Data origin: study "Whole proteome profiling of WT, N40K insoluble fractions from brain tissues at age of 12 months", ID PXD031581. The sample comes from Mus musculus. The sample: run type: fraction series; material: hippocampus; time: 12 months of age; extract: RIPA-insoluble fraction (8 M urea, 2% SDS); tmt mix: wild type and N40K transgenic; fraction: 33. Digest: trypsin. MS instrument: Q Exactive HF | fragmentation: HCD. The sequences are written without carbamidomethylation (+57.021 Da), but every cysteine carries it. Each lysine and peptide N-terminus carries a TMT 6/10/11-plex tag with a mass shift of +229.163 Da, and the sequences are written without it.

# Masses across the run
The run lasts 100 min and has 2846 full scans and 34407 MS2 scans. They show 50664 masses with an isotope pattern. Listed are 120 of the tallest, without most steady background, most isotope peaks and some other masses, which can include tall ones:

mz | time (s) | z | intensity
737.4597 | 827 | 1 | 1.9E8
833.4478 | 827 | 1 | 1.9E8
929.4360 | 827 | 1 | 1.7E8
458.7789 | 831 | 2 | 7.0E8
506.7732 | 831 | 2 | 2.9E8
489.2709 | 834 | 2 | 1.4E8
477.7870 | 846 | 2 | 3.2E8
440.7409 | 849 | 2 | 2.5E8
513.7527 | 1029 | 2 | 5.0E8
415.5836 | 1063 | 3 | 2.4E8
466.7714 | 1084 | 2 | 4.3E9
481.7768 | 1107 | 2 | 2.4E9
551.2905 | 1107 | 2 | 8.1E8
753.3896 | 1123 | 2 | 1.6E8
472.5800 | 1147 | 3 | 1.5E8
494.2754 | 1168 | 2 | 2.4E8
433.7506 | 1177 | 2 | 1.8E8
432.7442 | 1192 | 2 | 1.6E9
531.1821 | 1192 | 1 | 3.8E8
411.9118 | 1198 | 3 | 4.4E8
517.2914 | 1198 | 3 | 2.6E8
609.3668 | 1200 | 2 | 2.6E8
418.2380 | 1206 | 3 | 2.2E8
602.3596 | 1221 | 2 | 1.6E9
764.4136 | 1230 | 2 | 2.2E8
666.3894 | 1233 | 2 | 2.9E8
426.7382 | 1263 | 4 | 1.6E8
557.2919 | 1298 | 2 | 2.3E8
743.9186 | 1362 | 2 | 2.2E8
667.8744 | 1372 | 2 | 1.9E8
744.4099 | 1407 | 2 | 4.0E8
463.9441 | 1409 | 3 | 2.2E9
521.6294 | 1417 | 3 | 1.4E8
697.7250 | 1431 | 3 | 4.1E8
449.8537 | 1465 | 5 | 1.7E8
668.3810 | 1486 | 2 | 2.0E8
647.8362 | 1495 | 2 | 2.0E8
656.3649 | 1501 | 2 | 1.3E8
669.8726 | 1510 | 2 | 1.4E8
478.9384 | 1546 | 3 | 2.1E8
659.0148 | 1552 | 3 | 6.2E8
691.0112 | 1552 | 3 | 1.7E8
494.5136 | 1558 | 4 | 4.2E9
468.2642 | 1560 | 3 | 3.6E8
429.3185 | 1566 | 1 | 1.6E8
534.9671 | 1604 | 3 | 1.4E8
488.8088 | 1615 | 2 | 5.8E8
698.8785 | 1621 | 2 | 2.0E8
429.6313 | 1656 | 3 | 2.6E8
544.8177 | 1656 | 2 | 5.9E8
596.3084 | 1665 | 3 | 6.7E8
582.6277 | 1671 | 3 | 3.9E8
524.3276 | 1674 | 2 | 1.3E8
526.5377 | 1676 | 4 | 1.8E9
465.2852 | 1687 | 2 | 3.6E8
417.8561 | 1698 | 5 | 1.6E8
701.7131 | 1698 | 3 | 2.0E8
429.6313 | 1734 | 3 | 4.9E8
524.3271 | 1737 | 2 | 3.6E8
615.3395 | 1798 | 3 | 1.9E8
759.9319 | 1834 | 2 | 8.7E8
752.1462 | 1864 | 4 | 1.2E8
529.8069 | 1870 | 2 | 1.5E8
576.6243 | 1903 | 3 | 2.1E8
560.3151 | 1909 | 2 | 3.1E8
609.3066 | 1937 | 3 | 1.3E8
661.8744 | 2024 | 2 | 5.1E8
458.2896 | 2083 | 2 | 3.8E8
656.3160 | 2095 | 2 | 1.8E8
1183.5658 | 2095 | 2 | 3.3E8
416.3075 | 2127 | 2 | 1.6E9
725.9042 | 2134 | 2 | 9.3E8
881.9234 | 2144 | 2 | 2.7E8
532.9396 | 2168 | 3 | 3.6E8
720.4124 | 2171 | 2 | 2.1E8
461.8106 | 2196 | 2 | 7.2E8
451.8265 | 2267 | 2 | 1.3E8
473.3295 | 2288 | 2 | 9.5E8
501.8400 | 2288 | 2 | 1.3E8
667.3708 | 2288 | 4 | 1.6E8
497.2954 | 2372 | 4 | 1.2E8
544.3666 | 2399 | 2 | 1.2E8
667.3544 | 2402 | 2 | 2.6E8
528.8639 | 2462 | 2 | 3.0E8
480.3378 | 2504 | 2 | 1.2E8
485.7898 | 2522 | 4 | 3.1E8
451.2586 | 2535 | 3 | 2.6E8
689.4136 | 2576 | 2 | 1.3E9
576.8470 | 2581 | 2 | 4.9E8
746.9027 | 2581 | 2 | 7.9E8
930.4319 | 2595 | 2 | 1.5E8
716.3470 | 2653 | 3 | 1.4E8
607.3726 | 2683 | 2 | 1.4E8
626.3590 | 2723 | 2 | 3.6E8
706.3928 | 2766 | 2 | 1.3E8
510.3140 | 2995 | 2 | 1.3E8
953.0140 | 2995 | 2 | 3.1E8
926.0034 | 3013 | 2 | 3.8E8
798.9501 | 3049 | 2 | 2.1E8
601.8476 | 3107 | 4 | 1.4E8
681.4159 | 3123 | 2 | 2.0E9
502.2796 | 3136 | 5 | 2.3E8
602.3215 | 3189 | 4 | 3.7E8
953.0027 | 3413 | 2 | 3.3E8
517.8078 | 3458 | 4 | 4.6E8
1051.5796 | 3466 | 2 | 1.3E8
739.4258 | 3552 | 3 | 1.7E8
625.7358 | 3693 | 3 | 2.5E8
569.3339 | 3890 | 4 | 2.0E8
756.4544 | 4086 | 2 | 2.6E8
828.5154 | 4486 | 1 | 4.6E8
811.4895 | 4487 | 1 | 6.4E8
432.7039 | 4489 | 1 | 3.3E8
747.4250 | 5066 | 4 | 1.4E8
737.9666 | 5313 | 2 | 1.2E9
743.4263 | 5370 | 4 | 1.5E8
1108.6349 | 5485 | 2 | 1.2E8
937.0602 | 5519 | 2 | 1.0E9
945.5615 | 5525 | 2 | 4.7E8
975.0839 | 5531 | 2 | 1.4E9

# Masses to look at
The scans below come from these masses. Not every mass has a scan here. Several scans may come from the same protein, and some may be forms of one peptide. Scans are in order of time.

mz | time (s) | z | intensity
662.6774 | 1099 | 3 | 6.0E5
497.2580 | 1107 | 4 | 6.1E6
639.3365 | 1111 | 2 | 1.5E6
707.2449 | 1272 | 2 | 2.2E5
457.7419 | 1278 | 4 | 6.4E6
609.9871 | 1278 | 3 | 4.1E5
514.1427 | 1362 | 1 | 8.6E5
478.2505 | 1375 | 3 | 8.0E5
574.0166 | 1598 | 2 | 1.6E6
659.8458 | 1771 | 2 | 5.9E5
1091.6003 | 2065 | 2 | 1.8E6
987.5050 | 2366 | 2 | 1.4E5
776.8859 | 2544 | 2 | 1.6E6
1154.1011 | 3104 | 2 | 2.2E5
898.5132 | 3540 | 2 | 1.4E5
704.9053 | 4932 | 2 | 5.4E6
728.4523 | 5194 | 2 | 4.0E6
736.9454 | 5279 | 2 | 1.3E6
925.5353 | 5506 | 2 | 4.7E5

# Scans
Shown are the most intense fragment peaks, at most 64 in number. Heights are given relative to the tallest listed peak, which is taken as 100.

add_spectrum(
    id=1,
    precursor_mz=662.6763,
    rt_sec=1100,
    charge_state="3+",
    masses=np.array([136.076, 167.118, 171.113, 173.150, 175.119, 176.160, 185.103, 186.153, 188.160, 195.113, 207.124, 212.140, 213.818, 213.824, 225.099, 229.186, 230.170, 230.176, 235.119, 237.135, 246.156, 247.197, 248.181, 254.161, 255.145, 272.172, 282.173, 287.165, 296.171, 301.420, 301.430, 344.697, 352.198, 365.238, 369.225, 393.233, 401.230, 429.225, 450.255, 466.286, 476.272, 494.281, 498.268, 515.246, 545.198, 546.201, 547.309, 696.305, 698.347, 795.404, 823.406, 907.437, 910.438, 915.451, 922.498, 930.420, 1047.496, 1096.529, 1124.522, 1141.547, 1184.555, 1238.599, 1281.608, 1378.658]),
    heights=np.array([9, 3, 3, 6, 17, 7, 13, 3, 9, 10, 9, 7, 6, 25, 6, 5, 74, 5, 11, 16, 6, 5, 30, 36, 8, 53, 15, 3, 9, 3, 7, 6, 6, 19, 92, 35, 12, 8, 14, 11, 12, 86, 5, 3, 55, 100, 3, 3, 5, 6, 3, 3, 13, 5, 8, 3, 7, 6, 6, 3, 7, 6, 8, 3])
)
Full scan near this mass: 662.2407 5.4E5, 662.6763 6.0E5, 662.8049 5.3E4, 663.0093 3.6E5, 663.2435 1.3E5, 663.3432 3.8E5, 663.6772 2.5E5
Fragment matches: 272.172 = y2, 369.225 = y3, 498.268 = y4, 698.347 = y12^2, 393.233 = b1, 494.281 = b2, 922.498 = b6, 254.161 = y2-H2O, 255.145 = y2-NH3, 352.198 = y3-NH3, 823.406 = y7-NH3, 910.438 = y8-NH3, 1047.496 = y9-NH3, 1184.555 = y10-NH3, 1281.608 = y11-NH3, 1378.658 = y12-NH3, 476.272 = b2-H2O, 365.238 = a1, 466.286 = a2, 429.225 = PPPH internal, 136.076 = imm Y, 230.170 = whole tag
Assignment: YTPPPHHSGREEPRP, probability 99%
From: NADH dehydrogenase [ubiquinone] iron-sulfur protein 5 (Ndufs5, Q99LY9)

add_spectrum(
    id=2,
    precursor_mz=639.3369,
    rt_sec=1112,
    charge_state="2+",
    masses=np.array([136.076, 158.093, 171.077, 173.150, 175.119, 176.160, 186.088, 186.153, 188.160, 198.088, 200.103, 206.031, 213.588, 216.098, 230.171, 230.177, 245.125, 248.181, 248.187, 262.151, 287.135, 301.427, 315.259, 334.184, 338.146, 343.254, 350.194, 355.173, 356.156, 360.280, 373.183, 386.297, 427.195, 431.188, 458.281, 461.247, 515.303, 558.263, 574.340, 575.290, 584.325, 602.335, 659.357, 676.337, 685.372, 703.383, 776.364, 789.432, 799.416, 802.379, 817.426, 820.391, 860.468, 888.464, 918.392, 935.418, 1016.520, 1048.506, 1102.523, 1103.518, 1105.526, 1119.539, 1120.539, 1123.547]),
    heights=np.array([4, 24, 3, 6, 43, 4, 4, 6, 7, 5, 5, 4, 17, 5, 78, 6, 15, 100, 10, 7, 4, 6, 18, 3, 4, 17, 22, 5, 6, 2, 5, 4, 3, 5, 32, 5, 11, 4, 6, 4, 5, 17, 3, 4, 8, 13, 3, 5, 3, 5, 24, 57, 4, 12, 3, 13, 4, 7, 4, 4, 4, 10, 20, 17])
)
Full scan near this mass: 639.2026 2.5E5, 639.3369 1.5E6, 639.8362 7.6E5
Fragment matches: 175.119 = y1, 262.151 = y2, 461.247 = y4, 575.290 = y5, 676.337 = y6, 820.391 = y8, 935.418 = y9, 343.254 = b1, 458.281 = b2, 515.303 = b3, 602.335 = b4, 703.383 = b5, 817.426 = b6, 888.464 = b7, 1016.520 = b8, 158.093 = y1-NH3, 245.125 = y2-NH3, 373.183 = y3-NH3, 558.263 = y5-NH3, 802.379 = y8-H2O, 918.392 = y9-NH3, 584.325 = b4-H2O, 685.372 = b5-H2O, 799.416 = b6-H2O, 315.259 = a1, 574.340 = a4, 789.432 = a6, 860.468 = a7, 186.088 = NA internal, 198.088 = TN-H2O internal, 200.103 = AQ internal, 216.098 = TN internal, 287.135 = TNA internal, 230.171 = whole tag
Assignment: LDGSTNAQSR, probability 99%
From: Transcriptional regulator ATRX (Atrx, Q61687)

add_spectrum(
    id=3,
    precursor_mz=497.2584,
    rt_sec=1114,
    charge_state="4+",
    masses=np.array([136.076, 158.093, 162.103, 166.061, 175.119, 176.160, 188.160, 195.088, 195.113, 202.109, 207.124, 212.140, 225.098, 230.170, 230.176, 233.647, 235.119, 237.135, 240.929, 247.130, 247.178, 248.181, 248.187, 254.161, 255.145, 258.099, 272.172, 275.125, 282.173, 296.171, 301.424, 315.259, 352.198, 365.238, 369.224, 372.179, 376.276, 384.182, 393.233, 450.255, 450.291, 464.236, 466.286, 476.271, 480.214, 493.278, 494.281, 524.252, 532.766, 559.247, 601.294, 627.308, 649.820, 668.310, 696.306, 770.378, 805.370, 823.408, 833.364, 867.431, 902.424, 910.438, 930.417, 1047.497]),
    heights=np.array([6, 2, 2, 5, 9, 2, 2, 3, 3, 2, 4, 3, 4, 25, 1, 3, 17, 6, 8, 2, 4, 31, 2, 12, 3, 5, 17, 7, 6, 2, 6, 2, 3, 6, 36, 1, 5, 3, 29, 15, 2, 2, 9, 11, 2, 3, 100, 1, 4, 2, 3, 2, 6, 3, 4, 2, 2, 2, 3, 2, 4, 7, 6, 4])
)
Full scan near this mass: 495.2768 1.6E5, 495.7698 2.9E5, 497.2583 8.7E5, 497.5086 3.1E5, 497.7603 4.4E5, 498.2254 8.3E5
The same neutral mass as scan 1, at another charge and at about the same time. Recurring here: that scan's b1, b2, y2 and y3.
Fragment matches: 272.172 = y2, 369.224 = y3, 627.308 = y5, 464.236 = y8^2, 532.766 = y9^2, 601.294 = y10^2, 649.820 = y11^2, 393.233 = b1, 494.281 = b2, 254.161 = y2-H2O, 255.145 = y2-NH3, 352.198 = y3-NH3, 823.408 = y7-NH3, 910.438 = y8-NH3, 1047.497 = y9-NH3, 524.252 = y9-NH3^2, 476.271 = b2-H2O, 365.238 = a1, 466.286 = a2, 195.113 = PP internal, 207.124 = PH-CO internal, 225.098 = HS internal, 235.119 = PH internal, 247.130 = HH-CO internal, 275.125 = HH internal, 372.179 = PHH internal, 136.076 = imm Y, 230.170 = whole tag
Assignment: YTPPPHHSGREEPRP, probability 99%
From: NADH dehydrogenase [ubiquinone] iron-sulfur protein 5 (Ndufs5, Q99LY9)

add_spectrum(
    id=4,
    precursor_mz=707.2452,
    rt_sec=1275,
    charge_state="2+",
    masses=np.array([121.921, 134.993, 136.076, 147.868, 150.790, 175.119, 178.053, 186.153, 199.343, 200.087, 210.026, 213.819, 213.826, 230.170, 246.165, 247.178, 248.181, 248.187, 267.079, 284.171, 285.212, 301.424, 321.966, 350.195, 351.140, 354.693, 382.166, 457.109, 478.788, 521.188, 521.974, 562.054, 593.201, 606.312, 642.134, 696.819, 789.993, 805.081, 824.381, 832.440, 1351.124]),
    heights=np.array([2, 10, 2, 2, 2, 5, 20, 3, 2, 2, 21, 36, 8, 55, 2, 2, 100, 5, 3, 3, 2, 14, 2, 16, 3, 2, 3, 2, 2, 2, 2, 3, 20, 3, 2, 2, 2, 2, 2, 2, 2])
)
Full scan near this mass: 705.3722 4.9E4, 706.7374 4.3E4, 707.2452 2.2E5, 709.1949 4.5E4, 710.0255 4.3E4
Fragment matches: -
Assignment: no confident match

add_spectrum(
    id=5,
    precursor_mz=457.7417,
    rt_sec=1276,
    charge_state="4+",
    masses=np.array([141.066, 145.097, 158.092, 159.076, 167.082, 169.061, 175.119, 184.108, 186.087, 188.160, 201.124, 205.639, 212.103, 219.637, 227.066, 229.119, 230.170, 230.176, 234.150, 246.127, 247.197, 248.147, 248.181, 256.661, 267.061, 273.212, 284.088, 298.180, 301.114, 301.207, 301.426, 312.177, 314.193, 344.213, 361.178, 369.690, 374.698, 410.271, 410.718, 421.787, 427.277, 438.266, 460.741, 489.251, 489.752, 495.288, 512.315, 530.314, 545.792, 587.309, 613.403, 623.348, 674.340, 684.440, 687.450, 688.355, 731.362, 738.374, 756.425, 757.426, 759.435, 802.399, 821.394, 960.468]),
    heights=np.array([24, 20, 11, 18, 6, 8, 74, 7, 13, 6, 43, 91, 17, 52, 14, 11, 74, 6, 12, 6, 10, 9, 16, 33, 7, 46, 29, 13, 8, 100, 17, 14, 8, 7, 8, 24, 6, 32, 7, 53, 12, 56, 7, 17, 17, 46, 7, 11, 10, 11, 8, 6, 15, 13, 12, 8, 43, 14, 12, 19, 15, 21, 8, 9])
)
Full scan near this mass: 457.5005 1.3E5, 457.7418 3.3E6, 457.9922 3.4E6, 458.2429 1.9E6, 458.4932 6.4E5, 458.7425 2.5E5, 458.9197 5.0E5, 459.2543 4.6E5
Fragment matches: 175.119 = y1, 374.698 = y6^2, 460.741 = y8^2, 489.251 = y9^2, 545.792 = y10^2, 301.207 = b1, 438.266 = b2, 219.637 = b2^2, 495.288 = b3, 248.147 = b3^2, 623.348 = b4, 312.177 = b4^2, 738.374 = b5, 369.690 = b5^2, 158.092 = y1-NH3, 314.193 = y2-NH3, 427.277 = y3-NH3, 587.309 = y4-NH3, 674.340 = y5-NH3, 731.362 = y6-NH3, 802.399 = y7-NH3, 960.468 = y9-NH3, 361.178 = b5-NH3^2, 273.212 = a1, 410.271 = a2, 141.066 = GT-H2O internal, 159.076 = GT internal, 186.087 = GQ internal, 201.124 = DL-CO internal, 229.119 = DL internal, 301.114 = GQD internal, 230.170 = whole tag, 489.752 = y9^2 iso1
Assignment: AHGQDLGTAGSCLRR, probability 99%
From: a variant or close relative of Collagen alpha-1(IV) chain (Col4a1, P02463)

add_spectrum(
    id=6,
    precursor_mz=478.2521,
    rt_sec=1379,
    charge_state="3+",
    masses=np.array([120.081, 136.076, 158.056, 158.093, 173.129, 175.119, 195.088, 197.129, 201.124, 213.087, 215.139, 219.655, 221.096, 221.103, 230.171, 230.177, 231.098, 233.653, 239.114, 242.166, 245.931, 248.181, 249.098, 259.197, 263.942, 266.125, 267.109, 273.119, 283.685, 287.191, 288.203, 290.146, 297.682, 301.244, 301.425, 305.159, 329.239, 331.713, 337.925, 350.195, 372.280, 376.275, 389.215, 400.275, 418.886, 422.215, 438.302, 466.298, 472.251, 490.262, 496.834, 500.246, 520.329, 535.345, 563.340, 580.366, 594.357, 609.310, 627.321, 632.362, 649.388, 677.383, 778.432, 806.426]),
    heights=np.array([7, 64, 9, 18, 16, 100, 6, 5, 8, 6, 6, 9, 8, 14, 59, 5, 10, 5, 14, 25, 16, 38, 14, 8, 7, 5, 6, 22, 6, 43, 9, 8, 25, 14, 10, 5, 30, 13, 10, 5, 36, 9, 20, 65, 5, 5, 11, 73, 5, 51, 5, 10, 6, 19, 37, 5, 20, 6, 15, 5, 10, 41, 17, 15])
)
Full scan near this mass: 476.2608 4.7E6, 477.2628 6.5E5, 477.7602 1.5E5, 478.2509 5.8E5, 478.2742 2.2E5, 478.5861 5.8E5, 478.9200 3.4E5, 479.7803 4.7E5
Fragment matches: 175.119 = y1, 290.146 = y2, 389.215 = y3, 490.262 = y4, 627.321 = y5, 287.191 = b1, 400.275 = b2, 563.340 = b3, 677.383 = b4, 806.426 = b5, 472.251 = b6^2, 158.093 = y1-NH3, 273.119 = y2-NH3, 609.310 = y5-H2O, 305.159 = y5-H2O^2, 259.197 = a1, 372.280 = a2, 535.345 = a3, 649.388 = a4, 778.432 = a5, 173.129 = TV-CO internal, 201.124 = TV internal, 221.103 = HT-H2O internal, 239.114 = HT internal, 249.098 = EH-H2O internal, 267.109 = EH internal, 136.076 = imm Y, 230.171 = whole tag
Assignment: GLYNEHTVDR, probability 99%
From: RNA demethylase ALKBH5 (Alkbh5, Q3TSG4)

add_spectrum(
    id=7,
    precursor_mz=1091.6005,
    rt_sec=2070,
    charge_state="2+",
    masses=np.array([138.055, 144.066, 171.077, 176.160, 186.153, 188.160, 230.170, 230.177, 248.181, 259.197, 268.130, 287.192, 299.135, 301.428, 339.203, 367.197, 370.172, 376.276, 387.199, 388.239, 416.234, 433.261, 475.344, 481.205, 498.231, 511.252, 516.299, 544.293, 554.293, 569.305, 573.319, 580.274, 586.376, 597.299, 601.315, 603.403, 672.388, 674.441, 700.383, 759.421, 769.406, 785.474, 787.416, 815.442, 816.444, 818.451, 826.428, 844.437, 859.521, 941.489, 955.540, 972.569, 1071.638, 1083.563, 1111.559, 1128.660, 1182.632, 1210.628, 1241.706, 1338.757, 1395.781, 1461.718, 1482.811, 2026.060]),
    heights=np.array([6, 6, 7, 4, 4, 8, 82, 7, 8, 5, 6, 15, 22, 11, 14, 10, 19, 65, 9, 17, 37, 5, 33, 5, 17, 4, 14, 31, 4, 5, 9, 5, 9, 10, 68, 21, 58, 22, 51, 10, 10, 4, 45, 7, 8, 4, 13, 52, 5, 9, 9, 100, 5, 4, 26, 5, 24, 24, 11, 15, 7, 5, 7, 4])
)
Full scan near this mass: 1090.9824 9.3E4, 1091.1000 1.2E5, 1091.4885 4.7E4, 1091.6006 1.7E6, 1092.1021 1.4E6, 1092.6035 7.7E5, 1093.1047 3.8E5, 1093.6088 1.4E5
Fragment matches: 376.276 = y1, 475.344 = y2, 603.403 = y3, 674.441 = y4, 859.521 = y6, 972.569 = y7, 1071.638 = y8, 1128.660 = y9, 1241.706 = y10, 1338.757 = y11, 1395.781 = y12, 1482.811 = y13, 287.192 = b1, 416.234 = b2, 544.293 = b3, 601.315 = b4, 700.383 = b5, 787.416 = b6, 844.437 = b7, 941.489 = b8, 1111.559 = b10, 1210.628 = b11, 586.376 = y3-NH3, 785.474 = y5-NH3, 955.540 = y7-NH3, 769.406 = b6-H2O, 826.428 = b7-H2O, 259.197 = a1, 388.239 = a2, 516.299 = a3, 573.319 = a4, 672.388 = a5, 759.421 = a6, 816.444 = a7, 1083.563 = a10, 1182.632 = a11, 171.077 = P[Oxidation]G internal, 268.130 = GPP[Oxidation] internal, 299.135 = P[Oxidation]GQ internal, 367.197 = PP[Oxidation]GV internal, 370.172 = P[Oxidation]GQA internal, 498.231 = P[Oxidation]GQAQ internal, 597.299 = P[Oxidation]GQAQV internal, 230.170 = whole tag
Assignment: GEQGVSGPP[Oxidation]GVP[Oxidation]GQAQVK, probability 90%
From: Collagen alpha-1(IV) chain (Col4a1, P02463)

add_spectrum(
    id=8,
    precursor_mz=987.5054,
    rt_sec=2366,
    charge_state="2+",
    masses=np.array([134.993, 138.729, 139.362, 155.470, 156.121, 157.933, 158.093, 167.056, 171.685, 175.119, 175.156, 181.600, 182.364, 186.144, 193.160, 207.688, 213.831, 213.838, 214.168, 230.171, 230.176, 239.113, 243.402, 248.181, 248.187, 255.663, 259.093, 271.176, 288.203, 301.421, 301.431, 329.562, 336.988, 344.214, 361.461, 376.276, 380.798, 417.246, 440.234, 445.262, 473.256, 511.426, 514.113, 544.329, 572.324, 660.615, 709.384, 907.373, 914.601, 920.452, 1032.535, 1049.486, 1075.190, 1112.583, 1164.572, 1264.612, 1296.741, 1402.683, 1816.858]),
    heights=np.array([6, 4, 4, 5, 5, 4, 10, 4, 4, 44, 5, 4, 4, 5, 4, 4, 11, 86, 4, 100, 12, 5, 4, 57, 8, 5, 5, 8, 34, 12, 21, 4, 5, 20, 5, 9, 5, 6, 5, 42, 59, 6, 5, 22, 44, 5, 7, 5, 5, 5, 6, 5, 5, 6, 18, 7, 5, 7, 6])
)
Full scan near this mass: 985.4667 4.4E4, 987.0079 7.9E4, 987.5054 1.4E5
Fragment matches: 175.119 = y1, 288.203 = y2, 417.246 = y3, 1032.535 = y9, 1264.612 = y11, 344.214 = b1, 473.256 = b2, 572.324 = b3, 709.384 = b4, 158.093 = y1-NH3, 271.176 = y2-NH3, 445.262 = a2, 544.329 = a3, 230.171 = whole tag
Assignment: NEVHTMLGQSTEEIR with an M+1 precursor, probability 99%
From: Apolipoprotein E (Apoe, P08226)

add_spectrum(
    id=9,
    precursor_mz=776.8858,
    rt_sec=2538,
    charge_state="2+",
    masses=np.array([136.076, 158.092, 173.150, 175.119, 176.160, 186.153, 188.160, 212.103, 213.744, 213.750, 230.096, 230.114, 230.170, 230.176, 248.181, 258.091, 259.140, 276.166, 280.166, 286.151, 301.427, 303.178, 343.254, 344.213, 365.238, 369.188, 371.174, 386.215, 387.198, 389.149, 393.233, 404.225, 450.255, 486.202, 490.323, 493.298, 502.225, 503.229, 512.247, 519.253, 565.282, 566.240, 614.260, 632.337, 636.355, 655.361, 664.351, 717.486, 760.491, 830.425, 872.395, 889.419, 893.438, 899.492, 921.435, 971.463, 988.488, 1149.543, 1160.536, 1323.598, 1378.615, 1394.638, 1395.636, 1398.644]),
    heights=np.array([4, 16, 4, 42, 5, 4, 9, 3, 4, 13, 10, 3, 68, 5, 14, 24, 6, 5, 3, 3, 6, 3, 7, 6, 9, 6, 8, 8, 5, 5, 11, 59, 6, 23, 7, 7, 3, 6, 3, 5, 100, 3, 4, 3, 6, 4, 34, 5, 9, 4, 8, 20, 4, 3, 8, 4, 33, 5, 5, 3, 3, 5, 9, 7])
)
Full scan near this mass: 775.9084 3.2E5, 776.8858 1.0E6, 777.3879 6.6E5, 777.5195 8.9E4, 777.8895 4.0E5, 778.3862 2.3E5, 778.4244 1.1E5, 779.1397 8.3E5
Fragment matches: 175.119 = y1, 276.166 = y2, 404.225 = y3, 519.253 = y4, 632.337 = y5, 889.419 = y7, 988.488 = y8, 1160.536 = y10, 393.233 = b1, 450.255 = b2, 565.282 = b3, 664.351 = b4, 921.435 = b6, 1149.543 = b8, 158.092 = y1-NH3, 259.140 = y2-NH3, 386.215 = y3-H2O, 387.198 = y3-NH3, 502.225 = y4-NH3, 872.395 = y7-NH3, 971.463 = y8-NH3, 365.238 = a1, 636.355 = a4, 893.438 = a6, 212.103 = QT-H2O internal, 230.096 = PC-CO internal, 230.114 = QT internal, 258.091 = PC internal, 371.174 = PCL internal, 389.149 = CLD internal, 486.202 = PCLD internal, 614.260 = PCLDQ internal, 136.076 = imm Y, 230.170 = whole tag
Assignment: YGDVPCLDQTR, probability 99%
From: Tyrosine-protein phosphatase non-receptor type 9 (Ptpn9, O35239)

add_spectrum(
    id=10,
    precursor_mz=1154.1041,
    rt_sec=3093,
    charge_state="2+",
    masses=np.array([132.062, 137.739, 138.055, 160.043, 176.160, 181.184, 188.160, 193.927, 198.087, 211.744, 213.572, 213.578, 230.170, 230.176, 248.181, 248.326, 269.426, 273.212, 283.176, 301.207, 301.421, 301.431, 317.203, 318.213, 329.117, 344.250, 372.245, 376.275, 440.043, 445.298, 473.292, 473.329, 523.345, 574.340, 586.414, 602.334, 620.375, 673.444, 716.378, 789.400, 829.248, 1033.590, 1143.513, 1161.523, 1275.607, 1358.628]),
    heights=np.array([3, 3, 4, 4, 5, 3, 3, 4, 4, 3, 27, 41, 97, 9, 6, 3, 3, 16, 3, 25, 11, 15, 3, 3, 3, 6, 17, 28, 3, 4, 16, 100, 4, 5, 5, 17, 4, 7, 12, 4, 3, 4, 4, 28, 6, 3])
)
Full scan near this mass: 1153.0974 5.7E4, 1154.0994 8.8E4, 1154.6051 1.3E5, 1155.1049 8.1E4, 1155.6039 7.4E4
Fragment matches: 376.275 = y1, 473.329 = y2, 586.414 = y3, 673.444 = y4, 1033.590 = y7, 301.207 = b1, 372.245 = b2, 473.292 = b3, 602.334 = b4, 716.378 = b5, 1161.523 = b9, 1143.513 = b9-H2O, 1358.628 = b11-NH3, 273.212 = a1, 344.250 = a2, 445.298 = a3, 574.340 = a4, 230.170 = whole tag
Assignment: AATENSENDITMQSLPK, probability 99%
From: Transcriptional regulator ATRX (Atrx, Q61687)

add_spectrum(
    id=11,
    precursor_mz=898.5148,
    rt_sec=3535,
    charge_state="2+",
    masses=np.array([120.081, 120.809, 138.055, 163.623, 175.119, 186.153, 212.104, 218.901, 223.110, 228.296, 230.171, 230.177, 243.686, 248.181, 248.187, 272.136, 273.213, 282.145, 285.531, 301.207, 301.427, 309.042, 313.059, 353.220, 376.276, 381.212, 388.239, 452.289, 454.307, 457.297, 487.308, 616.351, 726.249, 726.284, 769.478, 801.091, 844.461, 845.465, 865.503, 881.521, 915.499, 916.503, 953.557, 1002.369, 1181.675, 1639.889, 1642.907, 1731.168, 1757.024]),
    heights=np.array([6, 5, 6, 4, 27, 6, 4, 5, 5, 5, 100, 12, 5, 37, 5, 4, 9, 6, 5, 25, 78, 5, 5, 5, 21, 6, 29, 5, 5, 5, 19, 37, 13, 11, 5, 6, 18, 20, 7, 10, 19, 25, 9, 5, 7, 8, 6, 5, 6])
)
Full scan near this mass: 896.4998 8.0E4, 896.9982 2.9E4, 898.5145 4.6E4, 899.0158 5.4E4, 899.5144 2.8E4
Fragment matches: 175.119 = y1, 881.521 = y8, 301.207 = b1, 388.239 = b2, 487.308 = b3, 616.351 = b4, 844.461 = b6, 915.499 = b7, 272.136 = y2-NH3, 273.213 = a1, 282.145 = PPS internal, 381.212 = PPSV internal, 230.171 = whole tag
Assignment: ASVEVEAPPSVVLNR, probability 99%
From: StAR-related lipid transfer protein 13 (Stard13, Q923Q2)

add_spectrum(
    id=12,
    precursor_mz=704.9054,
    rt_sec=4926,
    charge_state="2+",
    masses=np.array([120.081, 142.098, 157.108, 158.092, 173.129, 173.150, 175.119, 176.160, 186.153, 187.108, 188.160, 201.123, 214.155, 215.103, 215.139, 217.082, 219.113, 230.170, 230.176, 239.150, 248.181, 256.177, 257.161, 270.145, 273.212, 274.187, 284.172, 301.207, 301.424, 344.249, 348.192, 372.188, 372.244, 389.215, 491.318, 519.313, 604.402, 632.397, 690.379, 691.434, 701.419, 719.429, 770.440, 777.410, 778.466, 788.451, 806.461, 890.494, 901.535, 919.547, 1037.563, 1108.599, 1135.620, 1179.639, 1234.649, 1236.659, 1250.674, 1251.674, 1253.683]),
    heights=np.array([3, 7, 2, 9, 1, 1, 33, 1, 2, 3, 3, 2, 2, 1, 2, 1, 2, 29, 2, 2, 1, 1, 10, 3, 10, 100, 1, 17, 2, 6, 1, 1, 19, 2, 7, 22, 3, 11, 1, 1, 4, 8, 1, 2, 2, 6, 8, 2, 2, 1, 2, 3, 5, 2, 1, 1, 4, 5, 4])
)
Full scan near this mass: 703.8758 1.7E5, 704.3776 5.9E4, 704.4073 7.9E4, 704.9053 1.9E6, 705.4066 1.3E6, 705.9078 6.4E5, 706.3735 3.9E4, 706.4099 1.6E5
Fragment matches: 175.119 = y1, 274.187 = y2, 389.215 = y3, 690.379 = y6, 777.410 = y7, 890.494 = y8, 1037.563 = y9, 1108.599 = y10, 301.207 = b1, 372.244 = b2, 519.313 = b3, 632.397 = b4, 719.429 = b5, 806.461 = b6, 919.547 = b7, 1135.620 = b9, 157.108 = y1-H2O, 158.092 = y1-NH3, 256.177 = y2-H2O, 257.161 = y2-NH3, 372.188 = y3-NH3, 701.419 = b5-H2O, 788.451 = b6-H2O, 901.535 = b7-H2O, 273.212 = a1, 344.249 = a2, 491.318 = a3, 604.402 = a4, 691.434 = a5, 778.466 = a6, 173.129 = LS-CO internal, 187.108 = DV-CO internal, 201.123 = LS internal, 215.103 = DV internal, 215.139 = LT internal, 217.082 = TD internal, 219.113 = AF internal, 348.192 = FLS internal, 120.081 = imm F, 230.170 = whole tag
Assignment: AAFLSSLTDVR, probability 99%
From: Vacuolar protein sorting-associated protein 51 homolog (Vps51, Q3UVL4)

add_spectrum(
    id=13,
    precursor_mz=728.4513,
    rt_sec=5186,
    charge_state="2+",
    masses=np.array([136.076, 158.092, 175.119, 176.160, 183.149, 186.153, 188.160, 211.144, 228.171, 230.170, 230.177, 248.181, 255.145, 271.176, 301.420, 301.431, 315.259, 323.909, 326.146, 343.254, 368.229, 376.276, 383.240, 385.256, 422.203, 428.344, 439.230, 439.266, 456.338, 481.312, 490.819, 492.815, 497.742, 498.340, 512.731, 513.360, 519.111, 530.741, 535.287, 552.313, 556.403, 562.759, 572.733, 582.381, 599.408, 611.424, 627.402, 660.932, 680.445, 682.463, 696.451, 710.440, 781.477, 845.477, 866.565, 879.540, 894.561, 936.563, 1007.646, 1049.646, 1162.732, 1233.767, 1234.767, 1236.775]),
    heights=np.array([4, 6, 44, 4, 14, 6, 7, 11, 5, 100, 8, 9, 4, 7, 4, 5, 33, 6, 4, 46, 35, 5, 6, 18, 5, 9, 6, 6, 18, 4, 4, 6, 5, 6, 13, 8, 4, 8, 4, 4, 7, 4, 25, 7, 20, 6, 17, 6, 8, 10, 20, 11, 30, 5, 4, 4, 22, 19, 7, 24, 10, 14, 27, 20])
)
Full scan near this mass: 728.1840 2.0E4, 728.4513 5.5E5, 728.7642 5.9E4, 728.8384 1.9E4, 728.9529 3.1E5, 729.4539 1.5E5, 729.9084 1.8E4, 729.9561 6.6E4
Fragment matches: 175.119 = y1, 385.256 = y3, 498.340 = y4, 611.424 = y5, 682.463 = y6, 343.254 = b1, 456.338 = b2, 513.360 = b3, 627.402 = b4, 845.477 = b6, 158.092 = y1-NH3, 271.176 = y2-NH3, 368.229 = y3-NH3, 481.312 = y4-NH3, 879.540 = y8-CH4SO, 936.563 = y9-CH4SO, 1049.646 = y10-CH4SO, 710.440 = b5-CH4SO, 781.477 = b6-CH4SO, 894.561 = b7-CH4SO, 1007.646 = b8-CH4SO, 315.259 = a1, 428.344 = a2, 599.408 = a4, 696.451 = prec-CH4SO^2, 230.170 = whole tag
Assignment: LIGNM[Oxidation]ALLPLR, probability 99%
From: Actin-related protein 2/3 complex subunit 3 (Arpc3, Q9JM76)

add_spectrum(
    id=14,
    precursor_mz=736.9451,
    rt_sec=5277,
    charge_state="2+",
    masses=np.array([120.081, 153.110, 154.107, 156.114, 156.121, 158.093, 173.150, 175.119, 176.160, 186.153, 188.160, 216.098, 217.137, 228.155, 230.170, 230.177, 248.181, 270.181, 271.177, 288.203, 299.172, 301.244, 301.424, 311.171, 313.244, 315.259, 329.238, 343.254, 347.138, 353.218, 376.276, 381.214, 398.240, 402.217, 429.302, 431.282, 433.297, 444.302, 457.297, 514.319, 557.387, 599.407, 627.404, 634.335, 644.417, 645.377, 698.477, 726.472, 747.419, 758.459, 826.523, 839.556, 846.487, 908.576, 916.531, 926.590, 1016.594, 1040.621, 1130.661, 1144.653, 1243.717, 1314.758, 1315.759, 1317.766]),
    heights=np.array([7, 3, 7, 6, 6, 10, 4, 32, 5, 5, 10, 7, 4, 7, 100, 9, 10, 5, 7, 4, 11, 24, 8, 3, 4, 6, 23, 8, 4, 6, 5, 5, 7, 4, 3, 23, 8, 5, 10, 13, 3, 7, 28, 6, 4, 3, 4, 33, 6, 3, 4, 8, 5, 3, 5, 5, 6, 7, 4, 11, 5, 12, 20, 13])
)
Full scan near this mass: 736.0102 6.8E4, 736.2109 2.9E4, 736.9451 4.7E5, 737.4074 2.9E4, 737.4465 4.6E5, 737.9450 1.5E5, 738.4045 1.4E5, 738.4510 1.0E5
Fragment matches: 175.119 = y1, 288.203 = y2, 634.335 = y5, 747.419 = y6, 846.487 = y7, 1016.594 = y9, 1144.653 = y10, 329.238 = b1, 457.297 = b2, 514.319 = b3, 627.404 = b4, 726.472 = b5, 839.556 = b6, 926.590 = b7, 158.093 = y1-NH3, 271.177 = y2-NH3, 402.217 = y3-NH3, 908.576 = b7-H2O, 301.244 = a1, 429.302 = a2, 599.407 = a4, 698.477 = a5, 270.181 = GLV internal, 299.172 = QGL internal, 347.138 = SQM internal, 398.240 = QGLV internal, 230.170 = whole tag
Assignment: VQGLVISQMLR, probability 99%
From: Vacuolar protein sorting-associated protein 51 homolog (Vps51, Q3UVL4)

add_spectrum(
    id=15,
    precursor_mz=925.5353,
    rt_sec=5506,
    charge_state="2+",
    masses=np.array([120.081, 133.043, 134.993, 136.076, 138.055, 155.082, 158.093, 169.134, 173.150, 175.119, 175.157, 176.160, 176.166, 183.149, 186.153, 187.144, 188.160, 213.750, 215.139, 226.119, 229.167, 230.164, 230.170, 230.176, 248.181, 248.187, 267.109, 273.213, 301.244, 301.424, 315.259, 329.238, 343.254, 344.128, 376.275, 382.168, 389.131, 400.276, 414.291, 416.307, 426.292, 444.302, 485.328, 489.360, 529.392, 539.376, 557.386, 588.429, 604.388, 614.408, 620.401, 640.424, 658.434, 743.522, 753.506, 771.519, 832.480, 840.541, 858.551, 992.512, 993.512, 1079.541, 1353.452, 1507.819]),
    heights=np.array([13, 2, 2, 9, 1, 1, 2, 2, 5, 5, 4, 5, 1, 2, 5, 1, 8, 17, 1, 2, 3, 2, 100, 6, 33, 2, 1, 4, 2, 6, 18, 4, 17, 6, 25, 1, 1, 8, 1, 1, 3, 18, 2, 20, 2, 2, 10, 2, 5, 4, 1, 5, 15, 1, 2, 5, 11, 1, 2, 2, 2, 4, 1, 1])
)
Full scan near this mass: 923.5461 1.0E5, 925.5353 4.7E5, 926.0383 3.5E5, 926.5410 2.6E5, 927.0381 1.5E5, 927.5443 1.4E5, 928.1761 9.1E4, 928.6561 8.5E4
Fragment matches: 376.275 = y1, 489.360 = y2, 604.388 = y3, 832.480 = y5, 992.512 = y6, 1079.541 = y7, 1507.819 = y11, 343.254 = b1, 444.302 = b2, 557.386 = b3, 658.434 = b4, 771.519 = b5, 858.551 = b6, 426.292 = b2-H2O, 539.376 = b3-H2O, 640.424 = b4-H2O, 753.506 = b5-H2O, 840.541 = b6-H2O, 315.259 = a1, 416.307 = a2, 529.392 = a3, 743.522 = a5, 344.128 = PMD internal, 389.131 = CPM internal, 133.043 = imm C(cam), 230.170 = whole tag, 993.512 = y6 iso1
Assignment: LTLTLSCPMDLK, probability 99%
From: Glycine receptor subunit alpha-2 (Glra2, Q7TNC8) (or a close relative)

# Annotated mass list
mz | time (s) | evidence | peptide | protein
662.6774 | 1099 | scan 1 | YTPPPHHSGREEPRP | Ndufs5
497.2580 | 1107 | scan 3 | YTPPPHHSGREEPRP | Ndufs5
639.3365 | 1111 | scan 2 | LDGSTNAQSR | Atrx
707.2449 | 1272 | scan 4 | unknown | -
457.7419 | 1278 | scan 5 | AHGQDLGTAGSCLRR | a variant or close relative of Col4a1
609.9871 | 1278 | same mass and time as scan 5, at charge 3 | AHGQDLGTAGSCLRR | a variant or close relative of Col4a1
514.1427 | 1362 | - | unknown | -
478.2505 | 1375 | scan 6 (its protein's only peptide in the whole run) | GLYNEHTVDR | Alkbh5 (rests on one peptide)
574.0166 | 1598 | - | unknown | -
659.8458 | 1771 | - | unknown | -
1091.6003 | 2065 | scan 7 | GEQGVSGPP[Oxidation]GVP[Oxidation]GQAQVK | Col4a1
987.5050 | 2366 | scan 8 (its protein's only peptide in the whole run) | NEVHTMLGQSTEEIR with an M+1 precursor | Apoe (rests on one peptide)
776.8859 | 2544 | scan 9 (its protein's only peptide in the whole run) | YGDVPCLDQTR | Ptpn9 (rests on one peptide)
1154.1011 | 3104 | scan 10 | AATENSENDITMQSLPK | Atrx
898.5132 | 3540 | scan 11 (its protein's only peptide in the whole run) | ASVEVEAPPSVVLNR | Stard13 (rests on one peptide)
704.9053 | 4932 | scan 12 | AAFLSSLTDVR | Vps51
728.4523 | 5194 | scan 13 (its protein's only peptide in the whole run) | LIGNM[Oxidation]ALLPLR | Arpc3 (rests on one peptide)
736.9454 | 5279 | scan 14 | VQGLVISQMLR | Vps51
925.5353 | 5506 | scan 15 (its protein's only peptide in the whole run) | LTLTLSCPMDLK | Glra2 (or a close relative) (rests on one peptide)

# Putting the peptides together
- Scans 2 and 10: 2 peptides of Transcriptional regulator ATRX (Atrx, Q61687). These scans cover residues 106-122 and 2069-2078 of its 2476 residues.
- Scans 5 and 7: 2 peptides of Collagen alpha-1(IV) chain (Col4a1, P02463) or of its close relatives.
- Scans 12 and 14: 2 peptides of Vacuolar protein sorting-associated protein 51 homolog (Vps51, Q3UVL4). These scans cover residues 416-426 and 582-592 of its 782 residues.